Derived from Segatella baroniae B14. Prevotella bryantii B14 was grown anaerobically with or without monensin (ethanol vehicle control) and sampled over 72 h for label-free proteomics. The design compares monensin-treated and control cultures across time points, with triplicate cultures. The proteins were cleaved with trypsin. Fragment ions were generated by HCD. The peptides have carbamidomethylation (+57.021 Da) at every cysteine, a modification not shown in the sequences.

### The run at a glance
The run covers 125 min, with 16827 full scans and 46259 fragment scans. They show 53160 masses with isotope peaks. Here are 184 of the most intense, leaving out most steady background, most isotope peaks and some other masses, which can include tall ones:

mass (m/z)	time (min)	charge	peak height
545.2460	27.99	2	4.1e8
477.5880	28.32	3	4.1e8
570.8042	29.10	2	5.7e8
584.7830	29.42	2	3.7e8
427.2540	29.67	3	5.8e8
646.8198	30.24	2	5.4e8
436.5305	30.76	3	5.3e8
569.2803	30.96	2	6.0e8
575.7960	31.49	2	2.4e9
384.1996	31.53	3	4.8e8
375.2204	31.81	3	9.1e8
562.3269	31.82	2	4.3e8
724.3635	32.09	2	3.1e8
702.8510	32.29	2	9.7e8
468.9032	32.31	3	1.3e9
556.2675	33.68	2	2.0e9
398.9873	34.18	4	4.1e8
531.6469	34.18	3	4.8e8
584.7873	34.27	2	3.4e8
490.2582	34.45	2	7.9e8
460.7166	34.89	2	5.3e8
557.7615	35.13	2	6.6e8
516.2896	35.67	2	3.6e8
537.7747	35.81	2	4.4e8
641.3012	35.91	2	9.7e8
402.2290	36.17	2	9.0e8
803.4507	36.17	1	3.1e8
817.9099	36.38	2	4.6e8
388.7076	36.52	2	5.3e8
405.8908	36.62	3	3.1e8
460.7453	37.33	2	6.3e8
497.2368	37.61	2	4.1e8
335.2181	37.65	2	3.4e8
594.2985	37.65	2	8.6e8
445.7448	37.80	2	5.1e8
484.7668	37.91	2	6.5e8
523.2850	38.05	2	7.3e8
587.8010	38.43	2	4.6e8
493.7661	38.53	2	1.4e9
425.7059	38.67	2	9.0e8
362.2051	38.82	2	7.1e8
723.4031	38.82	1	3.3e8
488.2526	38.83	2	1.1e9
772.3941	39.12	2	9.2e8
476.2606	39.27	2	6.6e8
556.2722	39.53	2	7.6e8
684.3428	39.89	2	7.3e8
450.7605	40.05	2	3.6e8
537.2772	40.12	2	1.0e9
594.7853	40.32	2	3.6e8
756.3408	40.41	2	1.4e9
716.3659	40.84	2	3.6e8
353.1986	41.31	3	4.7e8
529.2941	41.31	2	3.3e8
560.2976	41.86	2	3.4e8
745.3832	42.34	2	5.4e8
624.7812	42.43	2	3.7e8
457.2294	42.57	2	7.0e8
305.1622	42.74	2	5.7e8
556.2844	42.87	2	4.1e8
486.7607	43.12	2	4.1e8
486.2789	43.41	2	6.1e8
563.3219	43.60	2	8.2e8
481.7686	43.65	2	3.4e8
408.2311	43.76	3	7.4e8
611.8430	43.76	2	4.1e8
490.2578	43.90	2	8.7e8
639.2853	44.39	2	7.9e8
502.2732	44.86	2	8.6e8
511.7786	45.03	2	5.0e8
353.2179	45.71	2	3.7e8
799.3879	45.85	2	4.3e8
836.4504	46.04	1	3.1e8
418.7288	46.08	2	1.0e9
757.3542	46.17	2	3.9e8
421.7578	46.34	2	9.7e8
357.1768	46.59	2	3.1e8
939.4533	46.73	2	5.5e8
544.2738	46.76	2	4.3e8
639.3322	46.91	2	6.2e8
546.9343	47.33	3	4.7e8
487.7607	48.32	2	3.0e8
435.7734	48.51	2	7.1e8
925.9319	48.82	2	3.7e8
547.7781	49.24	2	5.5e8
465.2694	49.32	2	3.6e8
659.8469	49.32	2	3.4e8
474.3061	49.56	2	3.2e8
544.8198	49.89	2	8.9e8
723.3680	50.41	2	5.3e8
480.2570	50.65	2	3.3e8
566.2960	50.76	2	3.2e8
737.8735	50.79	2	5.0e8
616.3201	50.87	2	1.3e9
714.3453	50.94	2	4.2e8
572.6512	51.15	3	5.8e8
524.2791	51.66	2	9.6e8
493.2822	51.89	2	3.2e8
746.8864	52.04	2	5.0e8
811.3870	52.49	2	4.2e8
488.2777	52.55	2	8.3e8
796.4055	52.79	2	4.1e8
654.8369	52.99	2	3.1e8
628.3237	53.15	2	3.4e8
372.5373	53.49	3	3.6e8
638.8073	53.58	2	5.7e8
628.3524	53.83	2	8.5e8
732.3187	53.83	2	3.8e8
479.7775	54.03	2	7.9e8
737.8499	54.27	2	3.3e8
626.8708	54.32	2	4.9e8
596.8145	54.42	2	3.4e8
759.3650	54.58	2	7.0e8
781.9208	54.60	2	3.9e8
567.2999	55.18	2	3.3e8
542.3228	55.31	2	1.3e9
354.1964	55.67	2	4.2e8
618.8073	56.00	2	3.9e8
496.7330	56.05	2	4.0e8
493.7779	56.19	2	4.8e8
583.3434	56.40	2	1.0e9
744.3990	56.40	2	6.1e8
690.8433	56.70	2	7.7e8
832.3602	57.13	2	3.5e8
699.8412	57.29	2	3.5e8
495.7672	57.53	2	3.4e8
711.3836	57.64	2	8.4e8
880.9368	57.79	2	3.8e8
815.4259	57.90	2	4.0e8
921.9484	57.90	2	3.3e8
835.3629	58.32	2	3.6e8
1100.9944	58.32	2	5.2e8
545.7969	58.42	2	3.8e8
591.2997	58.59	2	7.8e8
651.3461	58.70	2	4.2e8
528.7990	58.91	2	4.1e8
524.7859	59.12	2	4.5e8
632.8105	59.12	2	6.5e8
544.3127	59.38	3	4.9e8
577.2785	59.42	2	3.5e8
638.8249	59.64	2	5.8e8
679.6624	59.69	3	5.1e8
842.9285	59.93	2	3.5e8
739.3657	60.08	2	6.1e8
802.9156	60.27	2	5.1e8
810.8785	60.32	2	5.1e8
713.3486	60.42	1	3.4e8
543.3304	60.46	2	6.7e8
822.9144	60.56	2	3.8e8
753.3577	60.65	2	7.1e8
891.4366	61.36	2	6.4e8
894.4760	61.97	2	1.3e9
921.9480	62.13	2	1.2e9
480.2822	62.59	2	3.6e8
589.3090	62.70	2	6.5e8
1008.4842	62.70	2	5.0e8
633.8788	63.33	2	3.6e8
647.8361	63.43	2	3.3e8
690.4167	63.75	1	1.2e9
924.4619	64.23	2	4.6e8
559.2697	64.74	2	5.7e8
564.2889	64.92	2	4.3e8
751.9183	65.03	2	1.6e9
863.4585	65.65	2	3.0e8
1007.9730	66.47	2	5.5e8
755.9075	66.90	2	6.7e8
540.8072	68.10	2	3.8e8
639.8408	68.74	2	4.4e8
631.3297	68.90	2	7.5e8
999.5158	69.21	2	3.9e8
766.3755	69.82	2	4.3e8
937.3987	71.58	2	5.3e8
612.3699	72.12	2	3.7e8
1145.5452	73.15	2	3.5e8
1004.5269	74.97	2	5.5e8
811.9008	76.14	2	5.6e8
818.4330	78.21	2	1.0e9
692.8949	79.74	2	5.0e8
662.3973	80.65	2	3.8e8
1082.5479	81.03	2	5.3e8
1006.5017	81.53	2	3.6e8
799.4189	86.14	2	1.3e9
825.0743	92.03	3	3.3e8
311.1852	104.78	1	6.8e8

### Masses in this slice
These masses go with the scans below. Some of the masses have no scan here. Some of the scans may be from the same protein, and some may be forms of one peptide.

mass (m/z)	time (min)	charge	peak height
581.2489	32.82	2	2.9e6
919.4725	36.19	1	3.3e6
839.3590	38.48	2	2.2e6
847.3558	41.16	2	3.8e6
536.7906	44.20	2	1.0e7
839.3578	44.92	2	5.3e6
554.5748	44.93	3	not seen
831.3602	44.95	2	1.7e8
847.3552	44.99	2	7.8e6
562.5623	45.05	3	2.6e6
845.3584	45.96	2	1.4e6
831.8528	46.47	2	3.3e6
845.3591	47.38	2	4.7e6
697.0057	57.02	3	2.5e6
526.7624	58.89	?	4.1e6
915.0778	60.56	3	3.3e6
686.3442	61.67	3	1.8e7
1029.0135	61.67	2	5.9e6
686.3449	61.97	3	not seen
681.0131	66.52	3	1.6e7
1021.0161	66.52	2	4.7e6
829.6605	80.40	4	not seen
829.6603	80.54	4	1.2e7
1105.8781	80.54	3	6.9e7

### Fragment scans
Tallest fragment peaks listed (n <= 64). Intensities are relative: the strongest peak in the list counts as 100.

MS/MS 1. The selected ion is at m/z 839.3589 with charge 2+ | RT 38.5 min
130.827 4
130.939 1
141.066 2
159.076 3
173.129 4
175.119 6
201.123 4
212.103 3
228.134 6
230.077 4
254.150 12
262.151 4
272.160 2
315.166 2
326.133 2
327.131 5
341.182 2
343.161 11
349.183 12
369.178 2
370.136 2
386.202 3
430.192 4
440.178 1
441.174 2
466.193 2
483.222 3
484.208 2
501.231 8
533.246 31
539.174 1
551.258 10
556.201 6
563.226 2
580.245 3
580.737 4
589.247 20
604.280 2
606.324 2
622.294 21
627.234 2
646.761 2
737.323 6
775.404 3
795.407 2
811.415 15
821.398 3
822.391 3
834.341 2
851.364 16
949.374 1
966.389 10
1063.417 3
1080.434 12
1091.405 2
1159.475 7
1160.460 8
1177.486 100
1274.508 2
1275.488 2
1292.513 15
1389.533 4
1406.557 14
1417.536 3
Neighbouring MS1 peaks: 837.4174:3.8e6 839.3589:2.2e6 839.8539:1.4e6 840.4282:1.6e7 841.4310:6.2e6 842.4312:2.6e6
Interpreted peaks: 175.119 is y1, 262.151 is y2, 349.183 is y3, 551.258 is y4, 622.294 is y5, 737.323 is y6, 851.364 is y7, 966.389 is y8, 1080.434 is y9, 1177.486 is y10, 589.247 is y10++, 1292.513 is y11, 646.761 is y11++, 1406.557 is y12, 159.076 is b2, 272.160 is b3, 386.202 is b4, 501.231 is b5, 533.246 is y4-H2O, 604.280 is y5-H2O, 834.341 is y7-NH3, 949.374 is y8-NH3, 1063.417 is y9-NH3, 1159.475 is y10-H2O, 1160.460 is y10-NH3, 580.245 is y10-H2O++, 580.737 is y10-NH3++, 1274.508 is y11-H2O, 1275.488 is y11-NH3, 1389.533 is y12-NH3, 141.066 is b2-H2O, 254.150 is b3-H2O, 369.178 is b4-NH3, 483.222 is b5-H2O, 484.208 is b5-NH3, 173.129 is int SI-CO, 201.123 is int SI, 212.103 is int PN, 228.134 is int IN, 230.077 is int ND, 315.166 is int SIN, 327.131 is int NDP, 343.161 is int IND, 430.192 is int SIND, 441.174 is int NDPN, 556.201 is int PNDND, 627.234 is int PNDNDA
Sequences that fit:
#1 ASINDPNDNDAW(ox)SSR - fairly confident, 90%
Source protein: TonB-dependent receptor, plug (PBR_0363, D8DY14, Segatella baroniae)

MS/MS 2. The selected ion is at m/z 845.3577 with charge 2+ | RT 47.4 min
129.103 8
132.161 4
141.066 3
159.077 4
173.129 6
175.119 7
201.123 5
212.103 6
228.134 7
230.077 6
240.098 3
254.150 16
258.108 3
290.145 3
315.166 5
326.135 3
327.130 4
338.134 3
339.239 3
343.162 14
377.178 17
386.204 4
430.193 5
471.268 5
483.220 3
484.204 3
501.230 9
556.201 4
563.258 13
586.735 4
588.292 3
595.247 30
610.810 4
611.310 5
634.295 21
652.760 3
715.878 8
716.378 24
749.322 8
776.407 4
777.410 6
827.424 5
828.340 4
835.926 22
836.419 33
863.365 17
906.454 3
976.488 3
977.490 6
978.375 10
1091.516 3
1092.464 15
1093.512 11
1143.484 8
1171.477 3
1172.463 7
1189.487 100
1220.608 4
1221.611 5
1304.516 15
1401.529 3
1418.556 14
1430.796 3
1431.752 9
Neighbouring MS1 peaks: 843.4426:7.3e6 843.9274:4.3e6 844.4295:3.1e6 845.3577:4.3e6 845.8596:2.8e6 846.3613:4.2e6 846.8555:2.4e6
Relative to scan 1, this peptide measures about 12.00 Da heavier. The peaks in common include that scan's b2, b4, b5 and y1. Moved by the same mass: that scan's y4 to 563.258, y5 to 634.295, y6 to 749.322, y7 to 863.365, y10 to 1189.487.
Interpreted peaks: 175.119 is y1, 290.145 is y2, 377.178 is y3, 563.258 is y4, 634.295 is y5, 749.322 is y6, 863.365 is y7, 1189.487 is y10, 595.247 is y10++, 1304.516 is y11, 652.760 is y11++, 1418.556 is y12, 159.077 is b2, 386.204 is b4, 501.230 is b5, 1171.477 is y10-H2O, 1172.463 is y10-NH3, 586.735 is y10-NH3++, 1401.529 is y12-NH3, 141.066 is b2-H2O, 254.150 is b3-H2O, 483.220 is b5-H2O, 484.204 is b5-NH3, 173.129 is int SI-CO, 201.123 is int SI, 212.103 is int PN, 228.134 is int IN, 230.077 is int ND, 315.166 is int SIN, 327.130 is int NDP, 343.162 is int IND, 430.193 is int SIND, 556.201 is int PNDND
Sequences that fit:
#1 ASINDPNDNDAWSS(fo)R - leaning, 80%
#2 ASINDPNDNDAWS(fo)SR - doubtful, 10%
Localization is not certain.
Source protein: TonB-dependent receptor, plug (PBR_0363, D8DY14, Segatella baroniae)

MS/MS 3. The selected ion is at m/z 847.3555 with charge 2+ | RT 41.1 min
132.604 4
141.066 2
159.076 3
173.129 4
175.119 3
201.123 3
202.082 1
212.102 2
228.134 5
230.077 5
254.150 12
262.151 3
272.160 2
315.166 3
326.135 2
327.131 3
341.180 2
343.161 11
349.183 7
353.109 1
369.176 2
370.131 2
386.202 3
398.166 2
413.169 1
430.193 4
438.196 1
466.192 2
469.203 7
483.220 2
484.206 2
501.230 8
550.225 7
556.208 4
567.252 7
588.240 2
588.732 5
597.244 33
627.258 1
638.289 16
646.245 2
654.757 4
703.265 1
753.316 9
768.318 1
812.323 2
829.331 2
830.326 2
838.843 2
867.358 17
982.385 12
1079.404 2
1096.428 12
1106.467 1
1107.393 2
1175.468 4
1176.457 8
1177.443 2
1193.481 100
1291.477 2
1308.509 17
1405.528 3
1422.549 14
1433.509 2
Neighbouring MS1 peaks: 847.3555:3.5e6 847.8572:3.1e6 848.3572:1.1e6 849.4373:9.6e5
Compared with scan 1, the neutral mass is about 15.99 Da heavier. Recurring here: that scan's b2, b3, b4, b5, y1, y2 and y3. Shifted by that mass: that scan's y4 to 567.252, y5 to 638.289, y6 to 753.316, y7 to 867.358, y8 to 982.385.
Interpreted peaks: 175.119 is y1, 262.151 is y2, 349.183 is y3, 567.252 is y4, 638.289 is y5, 753.316 is y6, 867.358 is y7, 982.385 is y8, 1096.428 is y9, 1193.481 is y10, 597.244 is y10++, 1308.509 is y11, 654.757 is y11++, 1422.549 is y12, 768.318 is y13++, 159.076 is b2, 272.160 is b3, 386.202 is b4, 501.230 is b5, 550.225 is y4-NH3, 1079.404 is y9-NH3, 1175.468 is y10-H2O, 1176.457 is y10-NH3, 588.240 is y10-H2O++, 588.732 is y10-NH3++, 1291.477 is y11-NH3, 646.245 is y11-NH3++, 1405.528 is y12-NH3, 703.265 is y12-NH3++, 141.066 is b2-H2O, 254.150 is b3-H2O, 369.176 is b4-NH3, 483.220 is b5-H2O, 484.206 is b5-NH3, 838.843 is p-NH3++, 173.129 is int SI-CO, 201.123 is int SI, 202.082 is int ND-CO, 212.102 is int PN, 228.134 is int IN, 230.077 is int ND, 315.166 is int SIN, 327.131 is int NDP, 343.161 is int IND, 430.193 is int SIND
Sequences that fit:
#1 ASINDPNDNDAW(diox)SSR - fairly confident, 90%
Source protein: TonB-dependent receptor, plug (PBR_0363, D8DY14, Segatella baroniae)

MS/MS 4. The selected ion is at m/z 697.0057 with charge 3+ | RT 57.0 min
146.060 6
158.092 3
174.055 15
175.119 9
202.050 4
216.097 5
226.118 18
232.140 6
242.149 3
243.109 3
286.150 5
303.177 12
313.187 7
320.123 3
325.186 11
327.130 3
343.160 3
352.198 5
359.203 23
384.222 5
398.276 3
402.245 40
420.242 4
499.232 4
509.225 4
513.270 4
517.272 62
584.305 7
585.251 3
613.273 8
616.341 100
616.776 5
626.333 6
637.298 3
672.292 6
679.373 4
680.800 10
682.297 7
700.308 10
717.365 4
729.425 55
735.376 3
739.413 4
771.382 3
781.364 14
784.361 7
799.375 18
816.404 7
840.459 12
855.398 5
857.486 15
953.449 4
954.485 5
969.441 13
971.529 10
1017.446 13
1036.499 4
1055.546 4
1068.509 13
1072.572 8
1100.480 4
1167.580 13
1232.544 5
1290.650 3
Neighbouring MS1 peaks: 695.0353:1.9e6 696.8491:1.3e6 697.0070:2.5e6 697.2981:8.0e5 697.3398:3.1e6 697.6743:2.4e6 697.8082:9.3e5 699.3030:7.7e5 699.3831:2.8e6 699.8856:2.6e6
Interpreted peaks: 175.119 is y1, 232.140 is y2, 303.177 is y3, 402.245 is y4, 517.272 is y5, 616.341 is y6, 729.425 is y7, 857.486 is y8, 971.529 is y9, 1072.572 is y10, 1290.650 is y11, 352.198 is b3, 499.232 is b4, 613.273 is b5, 700.308 is b6, 799.375 is b7, 1017.446 is b8, 509.225 is b8++, 1232.544 is b10, 616.776 is b10++, 680.800 is b11++, 158.092 is y1-NH3, 286.150 is y3-NH3, 840.459 is y8-NH3, 420.242 is y8-H2O++, 1055.546 is y10-NH3, 682.297 is b6-H2O, 735.376 is b7-CH4SO, 781.364 is b7-H2O, 953.449 is b8-CH4SO, 1100.480 is b9-H2O, 672.292 is b11-NH3++, 771.382 is a7, 216.097 is int TN, 242.149 is int QL, 243.109 is int NQ, 320.123 is int W(diox)T, 343.160 is int DVAG
Sequences that fit:
#1 LTHM(ox)NSVW(diox)TNQLVDVAGR - fairly confident, 90%
Source protein: TonB-dependent receptor, plug (PBR_0363, D8DY14, Segatella baroniae)

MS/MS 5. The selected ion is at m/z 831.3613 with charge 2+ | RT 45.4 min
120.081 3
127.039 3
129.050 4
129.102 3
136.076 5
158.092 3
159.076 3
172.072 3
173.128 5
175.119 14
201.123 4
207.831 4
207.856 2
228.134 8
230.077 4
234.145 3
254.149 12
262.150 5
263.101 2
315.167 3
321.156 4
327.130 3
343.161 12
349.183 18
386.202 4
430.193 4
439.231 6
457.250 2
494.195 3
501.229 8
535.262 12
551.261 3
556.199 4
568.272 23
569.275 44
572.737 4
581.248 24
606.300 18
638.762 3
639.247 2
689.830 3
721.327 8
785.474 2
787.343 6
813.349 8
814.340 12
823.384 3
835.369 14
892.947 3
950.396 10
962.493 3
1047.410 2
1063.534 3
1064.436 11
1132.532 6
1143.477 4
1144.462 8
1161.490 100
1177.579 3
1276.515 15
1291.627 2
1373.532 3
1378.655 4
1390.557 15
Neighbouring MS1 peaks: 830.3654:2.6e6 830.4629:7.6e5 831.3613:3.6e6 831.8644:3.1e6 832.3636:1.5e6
Relative to scan 1, the neutral mass is about 16.00 Da lighter. Shared peaks include scan 1's b2, b4, b5, y1, y2 and y3. Moved by the same mass: scan 1's y4 to 535.262, y5 to 606.300, y6 to 721.327, y7 to 835.369, y8 to 950.396.
Interpreted peaks: 175.119 is y1, 262.150 is y2, 349.183 is y3, 535.262 is y4, 606.300 is y5, 721.327 is y6, 835.369 is y7, 950.396 is y8, 1064.436 is y9, 1161.490 is y10, 581.248 is y10++, 1276.515 is y11, 638.762 is y11++, 1390.557 is y12, 159.076 is b2, 386.202 is b4, 501.229 is b5, 158.092 is y1-NH3, 1047.410 is y9-NH3, 1143.477 is y10-H2O, 1144.462 is y10-NH3, 572.737 is y10-NH3++, 1373.532 is y12-NH3, 254.149 is b3-H2O, 173.128 is int SI-CO, 201.123 is int SI, 228.134 is int IN, 230.077 is int ND, 315.167 is int SIN, 327.130 is int NDP, 343.161 is int IND, 430.193 is int SIND, 556.199 is int PNDND
Sequences that fit:
#1 ASINDPNDNDAWSSR - confident, 99%
Source protein: TonB-dependent receptor, plug (PBR_0363, D8DY14, Segatella baroniae)

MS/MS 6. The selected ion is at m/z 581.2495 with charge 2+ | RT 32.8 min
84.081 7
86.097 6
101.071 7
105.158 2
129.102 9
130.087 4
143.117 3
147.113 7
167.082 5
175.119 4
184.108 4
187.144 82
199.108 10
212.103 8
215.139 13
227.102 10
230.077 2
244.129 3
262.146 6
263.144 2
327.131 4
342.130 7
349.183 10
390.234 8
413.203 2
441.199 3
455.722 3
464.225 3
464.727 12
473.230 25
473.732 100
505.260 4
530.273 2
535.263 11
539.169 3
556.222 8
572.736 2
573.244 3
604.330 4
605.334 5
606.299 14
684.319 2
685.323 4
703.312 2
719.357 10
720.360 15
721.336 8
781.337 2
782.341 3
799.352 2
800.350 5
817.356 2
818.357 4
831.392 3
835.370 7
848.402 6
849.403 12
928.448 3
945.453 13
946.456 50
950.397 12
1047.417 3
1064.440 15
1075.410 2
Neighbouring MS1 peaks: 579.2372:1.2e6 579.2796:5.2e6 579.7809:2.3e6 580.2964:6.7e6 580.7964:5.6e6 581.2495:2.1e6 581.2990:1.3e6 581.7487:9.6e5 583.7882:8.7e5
Compared with scan 5, the neutral mass is about 500.22 Da lighter. Recurring here: scan 5's y1, y3, y4, y5, y7, y8 and y9.
Interpreted peaks: 175.119 is y1, 349.183 is y3, 535.263 is y4, 606.299 is y5, 835.370 is y7, 950.397 is y8, 1064.440 is y9, 212.103 is b2, 327.131 is b3, 703.312 is y6-H2O, 817.356 is y7-H2O, 1047.417 is y9-NH3, 539.169 is b5-NH3, 184.108 is a2, 572.736 is p-NH3++
Sequences that fit:
#1 PNDNDAWSSR - confident, 99%
Source protein: TonB-dependent receptor, plug (PBR_0363, D8DY14, Segatella baroniae)

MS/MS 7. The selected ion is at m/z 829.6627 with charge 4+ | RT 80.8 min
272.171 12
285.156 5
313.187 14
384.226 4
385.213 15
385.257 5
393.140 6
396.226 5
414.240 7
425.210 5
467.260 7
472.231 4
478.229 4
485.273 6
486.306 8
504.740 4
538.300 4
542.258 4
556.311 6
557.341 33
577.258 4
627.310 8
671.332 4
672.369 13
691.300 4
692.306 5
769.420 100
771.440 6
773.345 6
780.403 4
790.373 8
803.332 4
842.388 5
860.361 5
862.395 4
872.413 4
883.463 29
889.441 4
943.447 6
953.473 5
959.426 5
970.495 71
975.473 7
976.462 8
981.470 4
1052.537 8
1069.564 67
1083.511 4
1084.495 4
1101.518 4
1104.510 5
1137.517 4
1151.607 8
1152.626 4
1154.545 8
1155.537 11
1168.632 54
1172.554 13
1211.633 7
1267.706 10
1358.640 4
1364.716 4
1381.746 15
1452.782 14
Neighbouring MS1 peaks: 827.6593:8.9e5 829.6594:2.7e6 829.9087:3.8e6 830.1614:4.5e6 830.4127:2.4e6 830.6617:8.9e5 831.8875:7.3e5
Interpreted peaks: 272.171 is y2, 385.257 is y3, 486.306 is y4, 557.341 is y5, 672.369 is y6, 769.420 is y7, 385.213 is y7++, 883.463 is y8, 970.495 is y9, 1069.564 is y10, 1168.632 is y11, 1267.706 is y12, 1381.746 is y13, 1452.782 is y14, 313.187 is b3, 485.273 is b5, 556.311 is b6, 671.332 is b7, 943.447 is b10, 1101.518 is b12, 1172.554 is b13, 1358.640 is b14, 953.473 is y9-NH3, 1052.537 is y10-NH3, 1151.607 is y11-NH3, 1364.716 is y13-NH3, 396.226 is b4-H2O, 467.260 is b5-H2O, 538.300 is b6-H2O, 1083.511 is b12-H2O, 1084.495 is b12-NH3, 1154.545 is b13-H2O, 1155.537 is b13-NH3, 285.156 is int ANV, 384.226 is int ANVV, 393.140 is int YDN
Sequences that fit:
#1 AQLTAADGNTTGAWYDNIANVVVSNPDATLPR - confident, 99%
Source protein: TonB-dependent receptor, plug (PBR_0363, D8DY14, Segatella baroniae)

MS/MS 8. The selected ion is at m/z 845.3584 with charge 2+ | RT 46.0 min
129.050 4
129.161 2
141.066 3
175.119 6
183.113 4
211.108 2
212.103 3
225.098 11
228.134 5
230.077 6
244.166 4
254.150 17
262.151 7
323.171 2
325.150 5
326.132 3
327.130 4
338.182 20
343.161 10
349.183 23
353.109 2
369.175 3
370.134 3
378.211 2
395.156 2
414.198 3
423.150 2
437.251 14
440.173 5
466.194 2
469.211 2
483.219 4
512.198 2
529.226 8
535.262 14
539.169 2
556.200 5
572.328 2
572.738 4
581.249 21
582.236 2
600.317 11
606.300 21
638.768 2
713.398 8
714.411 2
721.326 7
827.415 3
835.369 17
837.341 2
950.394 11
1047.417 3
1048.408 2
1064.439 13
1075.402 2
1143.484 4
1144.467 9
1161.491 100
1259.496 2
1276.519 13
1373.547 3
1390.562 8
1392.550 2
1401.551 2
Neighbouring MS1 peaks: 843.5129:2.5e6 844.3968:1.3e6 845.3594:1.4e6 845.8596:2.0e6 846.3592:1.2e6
Interpreted peaks: 175.119 is y1, 262.151 is y2, 349.183 is y3, 535.262 is y4, 606.300 is y5, 721.326 is y6, 835.369 is y7, 950.394 is y8, 1064.439 is y9, 1161.491 is y10, 581.249 is y10++, 1276.519 is y11, 638.768 is y11++, 1390.562 is y12, 414.198 is b4, 529.226 is b5, 1047.417 is y9-NH3, 1143.484 is y10-H2O, 1144.467 is y10-NH3, 572.738 is y10-NH3++, 1259.496 is y11-NH3, 1373.547 is y12-NH3, 512.198 is b5-NH3, 837.341 is b8-H2O, 212.103 is int PN, 228.134 is int IN, 230.077 is int ND, 325.150 is int S(fo)IN-H2O, 327.130 is int NDP, 343.161 is int S(fo)IN, 556.200 is int PNDND
Sequences that fit:
#1 AS(fo)INDPNDNDAWSSR - tentative, 40%
#2 (fo)-ASINDPNDNDAWSSR - doubtful, 35%
#3 other - doubtful, 25%
Localization is not certain.
Source protein: TonB-dependent receptor, plug (PBR_0363, D8DY14, Segatella baroniae), if the peptide is right

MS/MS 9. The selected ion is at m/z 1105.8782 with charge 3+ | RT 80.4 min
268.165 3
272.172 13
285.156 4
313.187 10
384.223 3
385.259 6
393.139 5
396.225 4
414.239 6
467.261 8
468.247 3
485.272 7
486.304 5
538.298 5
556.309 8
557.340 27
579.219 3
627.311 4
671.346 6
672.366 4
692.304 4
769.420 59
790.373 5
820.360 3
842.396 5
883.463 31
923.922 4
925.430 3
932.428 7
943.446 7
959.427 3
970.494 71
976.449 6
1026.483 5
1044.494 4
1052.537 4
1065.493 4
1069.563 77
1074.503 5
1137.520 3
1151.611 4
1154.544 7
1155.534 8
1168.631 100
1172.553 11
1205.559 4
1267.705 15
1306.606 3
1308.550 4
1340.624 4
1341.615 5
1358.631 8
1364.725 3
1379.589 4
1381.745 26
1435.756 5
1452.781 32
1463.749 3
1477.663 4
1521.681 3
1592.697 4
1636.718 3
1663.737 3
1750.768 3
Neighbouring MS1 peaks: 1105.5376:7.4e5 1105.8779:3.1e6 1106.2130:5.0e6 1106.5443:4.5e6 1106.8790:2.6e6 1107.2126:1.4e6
The same neutral mass as scan 7, in a different charge state and at about the same time. Recurring here: that scan's y7, y8, y9, y10, y11, y12, y13 and y14.
Interpreted peaks: 272.172 is y2, 385.259 is y3, 486.304 is y4, 557.340 is y5, 672.366 is y6, 769.420 is y7, 883.463 is y8, 970.494 is y9, 1069.563 is y10, 1168.631 is y11, 1267.705 is y12, 1381.745 is y13, 1452.781 is y14, 313.187 is b3, 485.272 is b5, 556.309 is b6, 842.396 is b9, 943.446 is b10, 1044.494 is b11, 1172.553 is b13, 1358.631 is b14, 1521.681 is b15, 1636.718 is b16, 1750.768 is b17, 1052.537 is y10-NH3, 1151.611 is y11-NH3, 1364.725 is y13-NH3, 1435.756 is y14-NH3, 396.225 is b4-H2O, 467.261 is b5-H2O, 468.247 is b5-NH3, 538.298 is b6-H2O, 925.430 is b10-H2O, 1026.483 is b11-H2O, 1154.544 is b13-H2O, 1155.534 is b13-NH3, 1340.624 is b14-H2O, 1341.615 is b14-NH3, 285.156 is int ANV, 384.223 is int ANVV, 393.139 is int YDN, 579.219 is int WYDN
Sequences that fit:
#1 AQLTAADGNTTGAWYDNIANVVVSNPDATLPR - confident, 99%
Source protein: TonB-dependent receptor, plug (PBR_0363, D8DY14, Segatella baroniae)

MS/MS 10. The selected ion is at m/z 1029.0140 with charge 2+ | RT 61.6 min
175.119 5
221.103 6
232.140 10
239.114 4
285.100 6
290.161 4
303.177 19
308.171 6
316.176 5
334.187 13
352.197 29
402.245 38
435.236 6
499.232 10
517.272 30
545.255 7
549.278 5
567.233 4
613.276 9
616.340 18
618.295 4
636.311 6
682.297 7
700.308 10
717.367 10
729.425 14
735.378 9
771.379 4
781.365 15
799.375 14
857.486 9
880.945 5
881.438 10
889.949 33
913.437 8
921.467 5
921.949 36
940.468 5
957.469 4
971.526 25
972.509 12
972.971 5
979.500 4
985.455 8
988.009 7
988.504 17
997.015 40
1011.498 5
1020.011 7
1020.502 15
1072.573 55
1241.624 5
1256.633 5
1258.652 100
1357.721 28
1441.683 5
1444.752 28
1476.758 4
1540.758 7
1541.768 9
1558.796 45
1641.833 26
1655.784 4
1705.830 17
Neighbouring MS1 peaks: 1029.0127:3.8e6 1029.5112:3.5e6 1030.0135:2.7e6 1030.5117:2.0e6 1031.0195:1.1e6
Against scan 4, this peptide measures about 31.98 Da lighter. Shared peaks include that scan's y3, y4, y5, y6, y7, y8, y9 and y10. Shifted by that mass: that scan's b8 to 985.455, y11 to 1258.652.
Interpreted peaks: 175.119 is y1, 232.140 is y2, 303.177 is y3, 402.245 is y4, 517.272 is y5, 616.340 is y6, 729.425 is y7, 857.486 is y8, 971.526 is y9, 1072.573 is y10, 1258.652 is y11, 1357.721 is y12, 1444.752 is y13, 1558.796 is y14, 1705.830 is y15, 921.949 is y16++, 352.197 is b3, 499.232 is b4, 613.276 is b5, 700.308 is b6, 799.375 is b7, 985.455 is b8, 1441.683 is b12, 1540.758 is b13, 1655.784 is b14, 1241.624 is y11-NH3, 1541.768 is y14-NH3, 1641.833 is y15-CH4SO, 889.949 is y16-CH4SO++, 334.187 is b3-H2O, 435.236 is b4-CH4SO, 549.278 is b5-CH4SO, 636.311 is b6-CH4SO, 682.297 is b6-H2O, 735.378 is b7-CH4SO, 781.365 is b7-H2O, 1476.758 is b13-CH4SO, 771.379 is a7, 997.015 is p-CH4SO++, 1020.011 is p-H2O++, 1020.502 is p-NH3++, 221.103 is int TH-H2O, 239.114 is int TH, 285.100 is int HM(ox)
Sequences that fit:
#1 LTHM(ox)NSVWTNQLVDVAGR - confident, 99%
Source protein: TonB-dependent receptor, plug (PBR_0363, D8DY14, Segatella baroniae)

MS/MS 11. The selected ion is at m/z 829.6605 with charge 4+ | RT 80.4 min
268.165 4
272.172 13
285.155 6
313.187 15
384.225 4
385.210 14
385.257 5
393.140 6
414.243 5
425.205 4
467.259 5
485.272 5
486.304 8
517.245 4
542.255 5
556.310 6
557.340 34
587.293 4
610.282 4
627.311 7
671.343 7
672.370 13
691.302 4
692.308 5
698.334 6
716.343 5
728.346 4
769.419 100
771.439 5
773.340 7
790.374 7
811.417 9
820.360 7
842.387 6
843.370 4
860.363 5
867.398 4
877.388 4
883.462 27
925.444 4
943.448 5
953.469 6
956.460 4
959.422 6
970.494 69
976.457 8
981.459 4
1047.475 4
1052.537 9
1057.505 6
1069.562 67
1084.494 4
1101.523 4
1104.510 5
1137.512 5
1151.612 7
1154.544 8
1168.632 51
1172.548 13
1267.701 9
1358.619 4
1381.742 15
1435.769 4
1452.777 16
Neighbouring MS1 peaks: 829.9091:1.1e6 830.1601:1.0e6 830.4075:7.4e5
The same neutral mass as scan 9, at another charge and at about the same time. The peaks in common include that scan's y7, y8, y9, y10, y11, y12, y13 and y14.
Interpreted peaks: 272.172 is y2, 385.257 is y3, 486.304 is y4, 557.340 is y5, 672.370 is y6, 769.419 is y7, 385.210 is y7++, 883.462 is y8, 970.494 is y9, 1069.562 is y10, 1168.632 is y11, 1267.701 is y12, 1381.742 is y13, 1452.777 is y14, 313.187 is b3, 485.272 is b5, 556.310 is b6, 671.343 is b7, 943.448 is b10, 1101.523 is b12, 1172.548 is b13, 1358.619 is b14, 953.469 is y9-NH3, 1052.537 is y10-NH3, 1151.612 is y11-NH3, 1435.769 is y14-NH3, 467.259 is b5-H2O, 925.444 is b10-H2O, 1084.494 is b12-NH3, 1154.544 is b13-H2O, 285.155 is int ANV, 384.225 is int ANVV, 393.140 is int YDN
Sequences that fit:
#1 AQLTAADGNTTGAWYDNIANVVVSNPDATLPR - confident, 99%
Source protein: TonB-dependent receptor, plug (PBR_0363, D8DY14, Segatella baroniae)

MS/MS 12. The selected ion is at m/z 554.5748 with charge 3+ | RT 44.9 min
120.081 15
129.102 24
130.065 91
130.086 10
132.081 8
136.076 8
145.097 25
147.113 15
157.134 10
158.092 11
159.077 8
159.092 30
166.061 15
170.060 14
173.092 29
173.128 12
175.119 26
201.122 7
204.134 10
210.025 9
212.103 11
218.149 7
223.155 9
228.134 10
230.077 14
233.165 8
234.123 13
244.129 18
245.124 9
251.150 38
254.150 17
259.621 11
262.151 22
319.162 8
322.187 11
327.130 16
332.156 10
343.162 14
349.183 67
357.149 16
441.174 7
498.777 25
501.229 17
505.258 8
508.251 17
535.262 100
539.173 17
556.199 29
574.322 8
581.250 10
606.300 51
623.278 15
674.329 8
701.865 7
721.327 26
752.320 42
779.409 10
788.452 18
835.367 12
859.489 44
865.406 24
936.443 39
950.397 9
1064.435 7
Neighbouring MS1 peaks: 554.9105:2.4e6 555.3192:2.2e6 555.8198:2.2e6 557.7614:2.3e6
Same neutral mass as scan 5, in a different charge state and at about the same time. The peaks in common include that scan's y3, y4, y5, y6, y7, y8, y9 and y10++.
Interpreted peaks: 175.119 is y1, 262.151 is y2, 349.183 is y3, 535.262 is y4, 606.300 is y5, 721.327 is y6, 835.367 is y7, 950.397 is y8, 1064.435 is y9, 581.250 is y10++, 752.320 is y13++, 159.077 is b2, 501.229 is b5, 158.092 is y1-NH3, 245.124 is y2-NH3, 332.156 is y3-NH3, 259.621 is y4-NH3++, 254.150 is b3-H2O, 327.130 is int NDP, 343.162 is int IND, 441.174 is int NDPN, 556.199 is int PNDND, 159.092 is Imm-W
Sequences that fit:
#1 ASINDPNDNDAWSSR - confident, 99%
Source protein: TonB-dependent receptor, plug (PBR_0363, D8DY14, Segatella baroniae)
Likely co-fragmented peptide: LHATLGADIAK (2+, m/z 555.32): 147.113 is y1, 218.149 is y2, 251.150 is b2, 322.187 is b3, 574.322 is y6, 779.409 is b8, 788.452 is y8, 859.489 is y9

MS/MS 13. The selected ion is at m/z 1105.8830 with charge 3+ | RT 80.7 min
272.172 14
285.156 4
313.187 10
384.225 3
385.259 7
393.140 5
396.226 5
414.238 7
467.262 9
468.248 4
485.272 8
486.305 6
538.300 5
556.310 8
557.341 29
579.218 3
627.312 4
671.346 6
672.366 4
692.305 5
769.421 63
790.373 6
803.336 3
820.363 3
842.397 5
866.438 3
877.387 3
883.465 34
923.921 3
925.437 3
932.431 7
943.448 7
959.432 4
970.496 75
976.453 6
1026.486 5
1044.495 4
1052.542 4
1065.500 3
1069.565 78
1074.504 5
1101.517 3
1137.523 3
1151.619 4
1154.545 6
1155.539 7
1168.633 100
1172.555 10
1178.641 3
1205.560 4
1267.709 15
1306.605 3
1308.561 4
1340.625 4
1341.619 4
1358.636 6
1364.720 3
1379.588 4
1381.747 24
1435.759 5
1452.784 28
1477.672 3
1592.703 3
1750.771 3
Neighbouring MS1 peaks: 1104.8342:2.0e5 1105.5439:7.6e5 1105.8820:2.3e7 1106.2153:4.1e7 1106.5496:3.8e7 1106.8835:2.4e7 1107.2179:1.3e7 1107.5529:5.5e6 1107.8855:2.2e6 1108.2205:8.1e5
The same neutral mass as scan 7, at another charge and at about the same time. Recurring here: scan 7's y7, y8, y9, y10, y11, y12, y13 and y14.
Interpreted peaks: 272.172 is y2, 385.259 is y3, 486.305 is y4, 557.341 is y5, 672.366 is y6, 769.421 is y7, 883.465 is y8, 970.496 is y9, 1069.565 is y10, 1168.633 is y11, 1267.709 is y12, 1381.747 is y13, 1452.784 is y14, 313.187 is b3, 414.238 is b4, 485.272 is b5, 556.310 is b6, 842.397 is b9, 943.448 is b10, 1044.495 is b11, 1101.517 is b12, 1172.555 is b13, 1358.636 is b14, 1750.771 is b17, 866.438 is y8-NH3, 1052.542 is y10-NH3, 1364.720 is y13-NH3, 1435.759 is y14-NH3, 396.226 is b4-H2O, 467.262 is b5-H2O, 468.248 is b5-NH3, 538.300 is b6-H2O, 925.437 is b10-H2O, 1026.486 is b11-H2O, 1154.545 is b13-H2O, 1155.539 is b13-NH3, 1340.625 is b14-H2O, 1341.619 is b14-NH3, 285.156 is int ANV, 384.225 is int ANVV, 393.140 is int YDN, 579.218 is int WYDN
Sequences that fit:
#1 AQLTAADGNTTGAWYDNIANVVVSNPDATLPR - confident, 99%
Source protein: TonB-dependent receptor, plug (PBR_0363, D8DY14, Segatella baroniae)

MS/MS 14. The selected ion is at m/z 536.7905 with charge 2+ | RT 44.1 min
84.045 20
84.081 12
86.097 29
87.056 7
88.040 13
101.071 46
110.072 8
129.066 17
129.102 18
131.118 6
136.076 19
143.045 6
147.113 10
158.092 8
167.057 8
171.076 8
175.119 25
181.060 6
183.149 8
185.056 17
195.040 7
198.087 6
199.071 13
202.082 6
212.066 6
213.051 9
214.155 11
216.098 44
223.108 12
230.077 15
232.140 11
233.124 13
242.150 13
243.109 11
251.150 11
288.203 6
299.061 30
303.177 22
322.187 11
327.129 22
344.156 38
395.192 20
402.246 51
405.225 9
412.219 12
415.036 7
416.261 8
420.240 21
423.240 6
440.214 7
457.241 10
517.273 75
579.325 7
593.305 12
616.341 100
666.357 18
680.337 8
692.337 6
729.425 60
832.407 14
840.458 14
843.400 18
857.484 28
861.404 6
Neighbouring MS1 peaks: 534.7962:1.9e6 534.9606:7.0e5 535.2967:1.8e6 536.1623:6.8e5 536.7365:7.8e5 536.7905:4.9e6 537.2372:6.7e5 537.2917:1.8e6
Compared with scan 10, the neutral mass is about 984.45 Da lighter. The peaks in common include scan 10's y1, y2, y3, y4, y5, y6, y7 and y8. Shifted by that mass: scan 10's b12 to 457.241 (b4 here).
Interpreted peaks: 175.119 is y1, 232.140 is y2, 303.177 is y3, 402.246 is y4, 517.273 is y5, 616.341 is y6, 729.425 is y7, 857.484 is y8, 216.098 is b2, 344.156 is b3, 457.241 is b4, 158.092 is y1-NH3, 840.458 is y8-NH3, 420.240 is y8-H2O++, 198.087 is b2-H2O, 199.071 is b2-NH3, 327.129 is b3-NH3, 440.214 is b4-NH3, 129.066 is int AG, 214.155 is int QL-CO, 242.150 is int QL, 243.109 is int NQ, 84.045 is Imm-Q-NH3, 86.097 is Imm-L/I, 87.056 is Imm-N, 88.040 is Imm-D, 101.071 is Imm-Q
Sequences that fit:
#1 TNQLVDVAGR - confident, 99%
Source protein: TonB-dependent receptor, plug (PBR_0363, D8DY14, Segatella baroniae)

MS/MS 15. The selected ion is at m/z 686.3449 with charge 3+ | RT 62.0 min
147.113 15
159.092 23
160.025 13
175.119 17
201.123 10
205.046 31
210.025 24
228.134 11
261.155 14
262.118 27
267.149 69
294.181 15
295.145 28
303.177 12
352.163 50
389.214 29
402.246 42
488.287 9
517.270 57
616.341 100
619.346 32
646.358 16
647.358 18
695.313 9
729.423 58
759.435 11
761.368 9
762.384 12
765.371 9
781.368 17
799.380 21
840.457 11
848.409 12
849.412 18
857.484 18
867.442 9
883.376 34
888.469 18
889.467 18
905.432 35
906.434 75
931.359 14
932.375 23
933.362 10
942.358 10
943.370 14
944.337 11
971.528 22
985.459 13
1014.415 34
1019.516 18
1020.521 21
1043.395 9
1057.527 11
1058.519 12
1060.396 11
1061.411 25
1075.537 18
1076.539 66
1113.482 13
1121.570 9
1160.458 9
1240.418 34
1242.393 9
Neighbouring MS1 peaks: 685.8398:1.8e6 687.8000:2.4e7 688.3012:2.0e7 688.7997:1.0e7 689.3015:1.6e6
The same neutral mass as scan 10, at another charge and at about the same time. Recurring here: scan 10's y1, y3, y4, y5, y6, y7, y8 and y9.
Interpreted peaks: 175.119 is y1, 303.177 is y3, 402.246 is y4, 517.270 is y5, 616.341 is y6, 729.423 is y7, 857.484 is y8, 971.528 is y9, 799.380 is b7, 985.459 is b8, 840.457 is y8-NH3, 781.368 is b7-H2O, 228.134 is int VAG, 159.092 is Imm-W
Sequences that fit:
#1 LTHM(ox)NSVWTNQLVDVAGR - confident, 99%
Source protein: TonB-dependent receptor, plug (PBR_0363, D8DY14, Segatella baroniae)
Likely co-fragmented peptide: FFGLGSDGTVGANK (2+, m/z 685.34): 147.113 is y1, 261.155 is y2, 295.145 is b2, 352.163 is b3, 389.214 is y4, 848.409 is y9, 905.432 is y10, 1075.537 is y12

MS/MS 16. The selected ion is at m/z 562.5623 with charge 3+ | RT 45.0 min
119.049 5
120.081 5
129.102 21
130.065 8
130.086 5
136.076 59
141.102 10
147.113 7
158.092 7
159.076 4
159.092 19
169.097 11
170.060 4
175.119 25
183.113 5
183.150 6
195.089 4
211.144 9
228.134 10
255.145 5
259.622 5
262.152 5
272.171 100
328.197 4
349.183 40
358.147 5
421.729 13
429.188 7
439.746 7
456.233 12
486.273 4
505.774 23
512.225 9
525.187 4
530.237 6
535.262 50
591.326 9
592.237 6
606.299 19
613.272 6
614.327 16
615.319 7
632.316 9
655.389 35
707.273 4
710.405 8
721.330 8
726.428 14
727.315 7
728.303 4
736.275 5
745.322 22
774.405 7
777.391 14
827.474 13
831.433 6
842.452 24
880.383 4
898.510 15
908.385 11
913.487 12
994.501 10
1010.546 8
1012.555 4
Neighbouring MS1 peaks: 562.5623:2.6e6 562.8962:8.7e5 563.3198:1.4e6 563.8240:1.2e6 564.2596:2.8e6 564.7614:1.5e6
Against scan 5, the neutral mass is about 23.96 Da heavier. The peaks in common include that scan's b2, y1, y2, y3, y4, y5 and y6. Moved by the same mass: scan 5's b5 to 525.187.
Interpreted peaks: 175.119 is y1, 262.152 is y2, 349.183 is y3, 535.262 is y4, 606.299 is y5, 721.330 is y6, 159.076 is b2, 525.187 is b5, 158.092 is y1-NH3, 259.622 is y4-NH3++, 159.092 is Imm-W
Sequences that fit:
#1 ASINDPNDNDAWSSR and an aluminium ion in place of three protons (+23.958 Da), position not fixed by the fragments - fairly confident, 90%
Source protein: TonB-dependent receptor, plug (PBR_0363, D8DY14, Segatella baroniae)

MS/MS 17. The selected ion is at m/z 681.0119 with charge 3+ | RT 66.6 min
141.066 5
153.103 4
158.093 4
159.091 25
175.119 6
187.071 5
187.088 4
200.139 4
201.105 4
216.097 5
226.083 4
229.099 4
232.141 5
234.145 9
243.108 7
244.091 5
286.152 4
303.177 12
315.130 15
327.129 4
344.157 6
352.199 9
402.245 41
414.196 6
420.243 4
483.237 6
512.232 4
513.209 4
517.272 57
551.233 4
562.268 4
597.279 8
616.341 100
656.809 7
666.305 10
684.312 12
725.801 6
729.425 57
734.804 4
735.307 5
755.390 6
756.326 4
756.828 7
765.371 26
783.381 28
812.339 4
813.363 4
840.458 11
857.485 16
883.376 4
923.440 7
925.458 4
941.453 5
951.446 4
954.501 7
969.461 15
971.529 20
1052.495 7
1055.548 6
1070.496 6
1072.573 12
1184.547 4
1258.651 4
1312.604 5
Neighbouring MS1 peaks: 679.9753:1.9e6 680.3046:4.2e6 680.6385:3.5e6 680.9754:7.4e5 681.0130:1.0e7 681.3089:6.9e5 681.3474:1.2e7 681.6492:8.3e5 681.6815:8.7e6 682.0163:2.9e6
Relative to scan 15, this peptide measures about 16.00 Da lighter. Shared peaks include scan 15's y1, y3, y4, y5, y6, y7, y8 and y9. Shifted by that mass: that scan's b7 to 783.381, b8 to 969.461.
Interpreted peaks: 175.119 is y1, 232.141 is y2, 303.177 is y3, 402.245 is y4, 517.272 is y5, 616.341 is y6, 729.425 is y7, 857.485 is y8, 971.529 is y9, 1072.573 is y10, 1258.651 is y11, 352.199 is b3, 483.237 is b4, 597.279 is b5, 684.312 is b6, 783.381 is b7, 969.461 is b8, 1184.547 is b10, 1312.604 is b11, 656.809 is b11++, 158.093 is y1-NH3, 286.152 is y3-NH3, 840.458 is y8-NH3, 420.243 is y8-H2O++, 954.501 is y9-NH3, 1055.548 is y10-NH3, 666.305 is b6-H2O, 765.371 is b7-H2O, 951.446 is b8-H2O, 1052.495 is b9-H2O, 755.390 is a7, 216.097 is int TN, 243.108 is int NQ, 344.157 is int TNQ, 159.091 is Imm-W
Sequences that fit:
#1 LTHMNSVWTNQLVDVAGR - confident, 99%
Source protein: TonB-dependent receptor, plug (PBR_0363, D8DY14, Segatella baroniae)

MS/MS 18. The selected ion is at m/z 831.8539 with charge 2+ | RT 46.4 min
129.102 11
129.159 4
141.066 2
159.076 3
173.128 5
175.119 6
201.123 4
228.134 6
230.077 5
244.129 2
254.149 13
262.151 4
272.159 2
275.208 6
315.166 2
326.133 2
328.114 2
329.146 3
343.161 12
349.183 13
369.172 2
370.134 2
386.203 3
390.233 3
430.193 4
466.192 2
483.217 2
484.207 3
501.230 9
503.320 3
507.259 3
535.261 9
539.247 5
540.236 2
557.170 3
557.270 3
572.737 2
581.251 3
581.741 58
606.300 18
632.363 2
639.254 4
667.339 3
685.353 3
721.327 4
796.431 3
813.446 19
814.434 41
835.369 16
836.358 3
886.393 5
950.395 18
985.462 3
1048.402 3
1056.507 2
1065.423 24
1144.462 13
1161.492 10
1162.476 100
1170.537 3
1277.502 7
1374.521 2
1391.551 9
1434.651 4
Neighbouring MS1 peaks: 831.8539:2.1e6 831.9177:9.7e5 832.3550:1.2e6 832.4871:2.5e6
Against scan 5, this peptide measures about 0.99 Da heavier. The peaks in common include that scan's y1, y2, y3, y4, y5, y6, y7 and y8. Shifted by that mass, divided by the ion's charge: that scan's y9 to 1065.423, y10 to 1162.476, y10++ to 581.741, y11 to 1277.502, y11++ to 639.254.
Interpreted peaks: 175.119 is y1, 262.151 is y2, 349.183 is y3, 535.261 is y4, 606.300 is y5, 721.327 is y6, 835.369 is y7, 950.395 is y8, 1065.423 is y9, 1162.476 is y10, 581.741 is y10++, 1277.502 is y11, 639.254 is y11++, 1391.551 is y12, 159.076 is b2, 272.159 is b3, 386.203 is b4, 501.230 is b5, 1048.402 is y9-NH3, 1144.462 is y10-H2O, 572.737 is y10-H2O++, 1374.521 is y12-NH3, 141.066 is b2-H2O, 254.149 is b3-H2O, 369.172 is b4-NH3, 483.217 is b5-H2O, 484.207 is b5-NH3, 581.251 is b6-NH3, 173.128 is int SI-CO, 201.123 is int SI, 228.134 is int IN, 230.077 is int ND, 315.166 is int SIN, 328.114 is int DPN(deam), 343.161 is int IND, 430.193 is int SIND
Sequences that fit:
#1 ASINDPN(deam)DNDAWSSR - confident, 99%
Source protein: TonB-dependent receptor, plug (PBR_0363, D8DY14, Segatella baroniae)

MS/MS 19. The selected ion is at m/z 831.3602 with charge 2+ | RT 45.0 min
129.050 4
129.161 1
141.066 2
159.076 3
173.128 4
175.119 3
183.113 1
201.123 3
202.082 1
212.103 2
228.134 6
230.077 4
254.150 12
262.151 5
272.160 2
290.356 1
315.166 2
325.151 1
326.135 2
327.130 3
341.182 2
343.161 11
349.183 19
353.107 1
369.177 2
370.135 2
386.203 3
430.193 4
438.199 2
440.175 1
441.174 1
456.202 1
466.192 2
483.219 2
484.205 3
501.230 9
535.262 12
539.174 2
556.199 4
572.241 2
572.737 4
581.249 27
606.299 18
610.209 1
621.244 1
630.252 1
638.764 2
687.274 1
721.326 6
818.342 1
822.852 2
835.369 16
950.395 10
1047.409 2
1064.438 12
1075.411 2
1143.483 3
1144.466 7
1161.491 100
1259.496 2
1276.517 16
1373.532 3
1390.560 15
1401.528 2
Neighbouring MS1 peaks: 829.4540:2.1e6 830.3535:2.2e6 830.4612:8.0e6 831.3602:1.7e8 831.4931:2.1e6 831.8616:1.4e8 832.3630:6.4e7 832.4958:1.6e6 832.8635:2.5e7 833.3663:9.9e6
The same precursor as scan 5 and at about the same time. The peaks in common include that scan's y7, y8, y9, y10, y10++, y11, y11++ and y12.
Interpreted peaks: 175.119 is y1, 262.151 is y2, 349.183 is y3, 535.262 is y4, 606.299 is y5, 721.326 is y6, 835.369 is y7, 950.395 is y8, 1064.438 is y9, 1161.491 is y10, 581.249 is y10++, 1276.517 is y11, 638.764 is y11++, 1390.560 is y12, 159.076 is b2, 272.160 is b3, 386.203 is b4, 501.230 is b5, 818.342 is y7-NH3, 1047.409 is y9-NH3, 1143.483 is y10-H2O, 1144.466 is y10-NH3, 572.241 is y10-H2O++, 572.737 is y10-NH3++, 1259.496 is y11-NH3, 630.252 is y11-NH3++, 1373.532 is y12-NH3, 687.274 is y12-NH3++, 141.066 is b2-H2O, 254.150 is b3-H2O, 369.177 is b4-NH3, 483.219 is b5-H2O, 484.205 is b5-NH3, 822.852 is p-NH3++, 173.128 is int SI-CO, 183.113 is int SI-H2O, 201.123 is int SI, 202.082 is int ND-CO, 212.103 is int PN, 228.134 is int IN, 230.077 is int ND, 315.166 is int SIN, 327.130 is int NDP, 343.161 is int IND, 430.193 is int SIND, 441.174 is int NDPN, 556.199 is int PNDND
Sequences that fit:
#1 ASINDPNDNDAWSSR - confident, 99%
Source protein: TonB-dependent receptor, plug (PBR_0363, D8DY14, Segatella baroniae)

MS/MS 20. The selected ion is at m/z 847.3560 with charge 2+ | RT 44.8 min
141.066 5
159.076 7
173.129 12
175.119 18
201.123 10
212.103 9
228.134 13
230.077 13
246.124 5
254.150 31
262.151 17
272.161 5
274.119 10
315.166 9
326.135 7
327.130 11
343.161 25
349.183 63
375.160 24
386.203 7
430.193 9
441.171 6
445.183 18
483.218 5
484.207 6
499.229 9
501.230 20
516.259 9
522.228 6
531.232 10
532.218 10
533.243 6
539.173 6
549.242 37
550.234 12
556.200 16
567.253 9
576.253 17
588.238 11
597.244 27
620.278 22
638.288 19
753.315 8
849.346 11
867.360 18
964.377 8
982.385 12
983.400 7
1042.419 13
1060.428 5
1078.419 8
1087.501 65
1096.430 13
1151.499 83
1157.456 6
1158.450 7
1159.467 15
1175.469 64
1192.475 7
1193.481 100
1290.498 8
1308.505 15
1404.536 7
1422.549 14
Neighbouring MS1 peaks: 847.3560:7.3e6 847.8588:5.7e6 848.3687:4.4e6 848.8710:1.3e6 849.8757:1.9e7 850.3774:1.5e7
The same precursor as scan 3, but 4 min later. Shared peaks include that scan's y6, y7, y8, y9, y10, y10++, y11 and y12.
Interpreted peaks: 175.119 is y1, 262.151 is y2, 349.183 is y3, 567.253 is y4, 638.288 is y5, 753.315 is y6, 867.360 is y7, 982.385 is y8, 1096.430 is y9, 1193.481 is y10, 597.244 is y10++, 1308.505 is y11, 1422.549 is y12, 159.076 is b2, 272.161 is b3, 386.203 is b4, 501.230 is b5, 549.242 is y4-H2O, 620.278 is y5-H2O, 849.346 is y7-H2O, 964.377 is y8-H2O, 1078.419 is y9-H2O, 1175.469 is y10-H2O, 588.238 is y10-H2O++, 1290.498 is y11-H2O, 1404.536 is y12-H2O, 141.066 is b2-H2O, 254.150 is b3-H2O, 483.218 is b5-H2O, 484.207 is b5-NH3, 173.129 is int SI-CO, 201.123 is int SI, 212.103 is int PN, 228.134 is int IN, 230.077 is int ND, 315.166 is int SIN, 327.130 is int NDP, 343.161 is int IND, 430.193 is int SIND, 441.171 is int NDPN, 556.200 is int PNDND
Sequences that fit:
#1 ASINDPNDNDAW(diox)SSR - fairly confident, 90%
Source protein: TonB-dependent receptor, plug (PBR_0363, D8DY14, Segatella baroniae)

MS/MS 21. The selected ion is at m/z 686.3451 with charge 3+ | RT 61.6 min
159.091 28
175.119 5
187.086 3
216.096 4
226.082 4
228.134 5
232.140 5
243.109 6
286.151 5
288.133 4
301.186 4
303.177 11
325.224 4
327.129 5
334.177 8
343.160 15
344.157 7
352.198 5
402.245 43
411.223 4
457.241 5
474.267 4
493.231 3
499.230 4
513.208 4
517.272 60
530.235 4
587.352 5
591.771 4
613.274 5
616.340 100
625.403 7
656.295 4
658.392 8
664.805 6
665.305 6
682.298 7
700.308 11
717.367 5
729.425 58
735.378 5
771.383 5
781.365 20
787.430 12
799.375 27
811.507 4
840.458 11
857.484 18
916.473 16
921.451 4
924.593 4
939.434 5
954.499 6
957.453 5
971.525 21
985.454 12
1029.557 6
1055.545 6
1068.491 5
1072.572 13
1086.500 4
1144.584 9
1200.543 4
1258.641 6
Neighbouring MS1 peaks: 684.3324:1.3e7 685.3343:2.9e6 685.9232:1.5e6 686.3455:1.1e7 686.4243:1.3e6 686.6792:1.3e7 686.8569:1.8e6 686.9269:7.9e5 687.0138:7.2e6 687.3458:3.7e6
Same neutral mass as scan 10, in a different charge state and at about the same time. The peaks in common include scan 10's y4, y5, y6, y7, y8, y9, y10 and y11.
Interpreted peaks: 175.119 is y1, 232.140 is y2, 303.177 is y3, 402.245 is y4, 517.272 is y5, 616.340 is y6, 729.425 is y7, 857.484 is y8, 971.525 is y9, 1072.572 is y10, 1258.641 is y11, 352.198 is b3, 499.230 is b4, 613.274 is b5, 700.308 is b6, 799.375 is b7, 985.454 is b8, 493.231 is b8++, 1086.500 is b9, 1200.543 is b10, 664.805 is b11++, 286.151 is y3-NH3, 840.458 is y8-NH3, 954.499 is y9-NH3, 1055.545 is y10-NH3, 771.383 is y14-NH3++, 682.298 is b6-H2O, 735.378 is b7-CH4SO, 781.365 is b7-H2O, 921.451 is b8-CH4SO, 1068.491 is b9-H2O, 591.771 is b10-H2O++, 656.295 is b11-NH3++, 957.453 is a8, 216.096 is int TN, 243.109 is int NQ, 288.133 is int WT, 344.157 is int TNQ, 457.241 is int TNQL, 530.235 is int WTNQ, 159.091 is Imm-W, 665.305 is b11++ isotope
Sequences that fit:
#1 LTHM(ox)NSVWTNQLVDVAGR - confident, 99%
Source protein: TonB-dependent receptor, plug (PBR_0363, D8DY14, Segatella baroniae)
Likely co-fragmented peptide: LNDLEEALQQAK (2+, m/z 686.36): 228.134 is b2, 343.160 is b3, 474.267 is y4, 587.352 is y5, 658.392 is y6, 787.430 is y7, 916.473 is y8, 1029.557 is y9, 1144.584 is y10

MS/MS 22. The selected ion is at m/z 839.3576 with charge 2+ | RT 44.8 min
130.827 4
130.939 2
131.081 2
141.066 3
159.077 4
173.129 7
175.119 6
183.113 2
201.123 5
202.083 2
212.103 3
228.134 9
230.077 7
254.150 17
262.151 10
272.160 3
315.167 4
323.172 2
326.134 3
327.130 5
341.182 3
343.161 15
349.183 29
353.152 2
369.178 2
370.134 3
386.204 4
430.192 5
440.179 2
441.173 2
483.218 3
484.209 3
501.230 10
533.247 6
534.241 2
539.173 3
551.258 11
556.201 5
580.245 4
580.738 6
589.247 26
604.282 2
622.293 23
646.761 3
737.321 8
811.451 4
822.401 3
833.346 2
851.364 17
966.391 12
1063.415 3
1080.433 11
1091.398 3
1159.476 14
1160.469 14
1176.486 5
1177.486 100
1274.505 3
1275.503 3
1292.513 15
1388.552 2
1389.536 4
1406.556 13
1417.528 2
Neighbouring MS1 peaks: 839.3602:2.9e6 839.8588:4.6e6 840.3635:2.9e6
The same precursor as scan 1, but 6 min later. Shared peaks include that scan's y7, y8, y9, y10, y10++, y11, y11++ and y12.
Interpreted peaks: 175.119 is y1, 262.151 is y2, 349.183 is y3, 551.258 is y4, 622.293 is y5, 737.321 is y6, 851.364 is y7, 966.391 is y8, 1080.433 is y9, 1177.486 is y10, 589.247 is y10++, 1292.513 is y11, 646.761 is y11++, 1406.556 is y12, 159.077 is b2, 272.160 is b3, 386.204 is b4, 501.230 is b5, 533.247 is y4-H2O, 604.282 is y5-H2O, 833.346 is y7-H2O, 1063.415 is y9-NH3, 1159.476 is y10-H2O, 1160.469 is y10-NH3, 580.245 is y10-H2O++, 580.738 is y10-NH3++, 1274.505 is y11-H2O, 1388.552 is y12-H2O, 1389.536 is y12-NH3, 141.066 is b2-H2O, 254.150 is b3-H2O, 369.178 is b4-NH3, 483.218 is b5-H2O, 131.081 is a2, 173.129 is int SI-CO, 183.113 is int SI-H2O, 201.123 is int SI, 202.083 is int ND-CO, 212.103 is int PN, 228.134 is int IN, 230.077 is int ND, 315.167 is int SIN, 327.130 is int NDP, 343.161 is int IND, 430.192 is int SIND, 441.173 is int NDPN, 556.201 is int PNDND, 1275.503 is y11-H2O isotope
Sequences that fit:
#1 ASINDPNDNDAW(ox)SSR - fairly confident, 90%
Source protein: TonB-dependent receptor, plug (PBR_0363, D8DY14, Segatella baroniae)

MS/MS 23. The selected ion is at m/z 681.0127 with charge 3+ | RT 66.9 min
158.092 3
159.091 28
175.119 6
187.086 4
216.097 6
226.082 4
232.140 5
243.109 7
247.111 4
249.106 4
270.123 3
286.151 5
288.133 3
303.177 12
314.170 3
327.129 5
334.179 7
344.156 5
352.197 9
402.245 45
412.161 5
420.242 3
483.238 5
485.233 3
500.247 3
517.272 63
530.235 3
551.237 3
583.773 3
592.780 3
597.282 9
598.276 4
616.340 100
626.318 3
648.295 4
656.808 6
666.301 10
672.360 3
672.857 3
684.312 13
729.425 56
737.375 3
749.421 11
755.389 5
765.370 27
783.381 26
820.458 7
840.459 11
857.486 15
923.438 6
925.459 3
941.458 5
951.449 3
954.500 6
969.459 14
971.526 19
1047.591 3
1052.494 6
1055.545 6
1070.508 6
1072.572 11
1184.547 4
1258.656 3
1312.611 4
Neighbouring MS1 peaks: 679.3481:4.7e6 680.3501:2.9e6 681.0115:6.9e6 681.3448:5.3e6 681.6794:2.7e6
The same precursor as scan 17 and at about the same time. Recurring here: scan 17's y4, y5, y6, y7, y8, y9, y10 and y11.
Interpreted peaks: 175.119 is y1, 232.140 is y2, 303.177 is y3, 402.245 is y4, 517.272 is y5, 616.340 is y6, 729.425 is y7, 857.486 is y8, 971.526 is y9, 1072.572 is y10, 1258.656 is y11, 352.197 is b3, 483.238 is b4, 597.282 is b5, 684.312 is b6, 783.381 is b7, 969.459 is b8, 485.233 is b8++, 1070.508 is b9, 1184.547 is b10, 592.780 is b10++, 1312.611 is b11, 656.808 is b11++, 158.092 is y1-NH3, 286.151 is y3-NH3, 500.247 is y5-NH3, 840.459 is y8-NH3, 420.242 is y8-H2O++, 954.500 is y9-NH3, 1055.545 is y10-NH3, 666.301 is b6-H2O, 765.370 is b7-H2O, 951.449 is b8-H2O, 1052.494 is b9-H2O, 583.773 is b10-H2O++, 648.295 is b11-NH3++, 755.389 is a7, 941.458 is a8, 216.097 is int TN, 243.109 is int NQ, 270.123 is int WT-H2O, 288.133 is int WT, 314.170 is int VDV, 344.156 is int TNQ, 530.235 is int WTNQ, 159.091 is Imm-W
Sequences that fit:
#1 LTHMNSVWTNQLVDVAGR - confident, 99%
Source protein: TonB-dependent receptor, plug (PBR_0363, D8DY14, Segatella baroniae)

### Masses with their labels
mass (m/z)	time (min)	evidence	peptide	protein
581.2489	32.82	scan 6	PNDNDAWSSR	TonB-dependent receptor, plug (D8DY14)
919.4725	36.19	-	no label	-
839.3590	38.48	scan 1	ASINDPNDNDAW(ox)SSR	TonB-dependent receptor, plug (D8DY14)
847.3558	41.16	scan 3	ASINDPNDNDAW(diox)SSR	TonB-dependent receptor, plug (D8DY14)
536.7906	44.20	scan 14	TNQLVDVAGR	TonB-dependent receptor, plug (D8DY14)
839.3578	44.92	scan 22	ASINDPNDNDAW(ox)SSR	TonB-dependent receptor, plug (D8DY14)
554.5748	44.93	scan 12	ASINDPNDNDAWSSR	TonB-dependent receptor, plug (D8DY14)
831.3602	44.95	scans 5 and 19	ASINDPNDNDAWSSR	TonB-dependent receptor, plug (D8DY14)
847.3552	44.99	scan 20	ASINDPNDNDAW(diox)SSR	TonB-dependent receptor, plug (D8DY14)
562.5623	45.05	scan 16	ASINDPNDNDAWSSR + an aluminium ion in place of three protons (+23.958 Da) (site open)	TonB-dependent receptor, plug (D8DY14)
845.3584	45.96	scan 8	AS(fo)INDPNDNDAWSSR (only a guess)	TonB-dependent receptor, plug (D8DY14), if the peptide is right
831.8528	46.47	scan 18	ASINDPN(deam)DNDAWSSR	TonB-dependent receptor, plug (D8DY14)
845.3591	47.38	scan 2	ASINDPNDNDAWSS(fo)R (site uncertain)	TonB-dependent receptor, plug (D8DY14)
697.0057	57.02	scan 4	LTHM(ox)NSVW(diox)TNQLVDVAGR	TonB-dependent receptor, plug (D8DY14)
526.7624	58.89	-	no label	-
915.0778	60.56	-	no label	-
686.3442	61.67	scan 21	LTHM(ox)NSVWTNQLVDVAGR	TonB-dependent receptor, plug (D8DY14)
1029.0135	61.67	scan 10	LTHM(ox)NSVWTNQLVDVAGR	TonB-dependent receptor, plug (D8DY14)
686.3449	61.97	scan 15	LTHM(ox)NSVWTNQLVDVAGR	TonB-dependent receptor, plug (D8DY14)
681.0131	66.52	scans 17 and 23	LTHMNSVWTNQLVDVAGR	TonB-dependent receptor, plug (D8DY14)
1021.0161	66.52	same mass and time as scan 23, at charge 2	LTHMNSVWTNQLVDVAGR	TonB-dependent receptor, plug (D8DY14)
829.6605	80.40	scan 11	AQLTAADGNTTGAWYDNIANVVVSNPDATLPR	TonB-dependent receptor, plug (D8DY14)
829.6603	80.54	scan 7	AQLTAADGNTTGAWYDNIANVVVSNPDATLPR	TonB-dependent receptor, plug (D8DY14)
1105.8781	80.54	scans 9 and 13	AQLTAADGNTTGAWYDNIANVVVSNPDATLPR	TonB-dependent receptor, plug (D8DY14)

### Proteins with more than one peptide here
- Scans 1, 2, 3, 4, 5, 6, 7, 9, 10, 11, 12, 13, 14, 15, 16, 17, 18, 19, 20, 21, 22 and 23: 5 peptides of TonB-dependent receptor, plug (PBR_0363, D8DY14, Segatella baroniae). These scans cover residues 935-999 of its 1084 residues. Scan 8 may belong here too.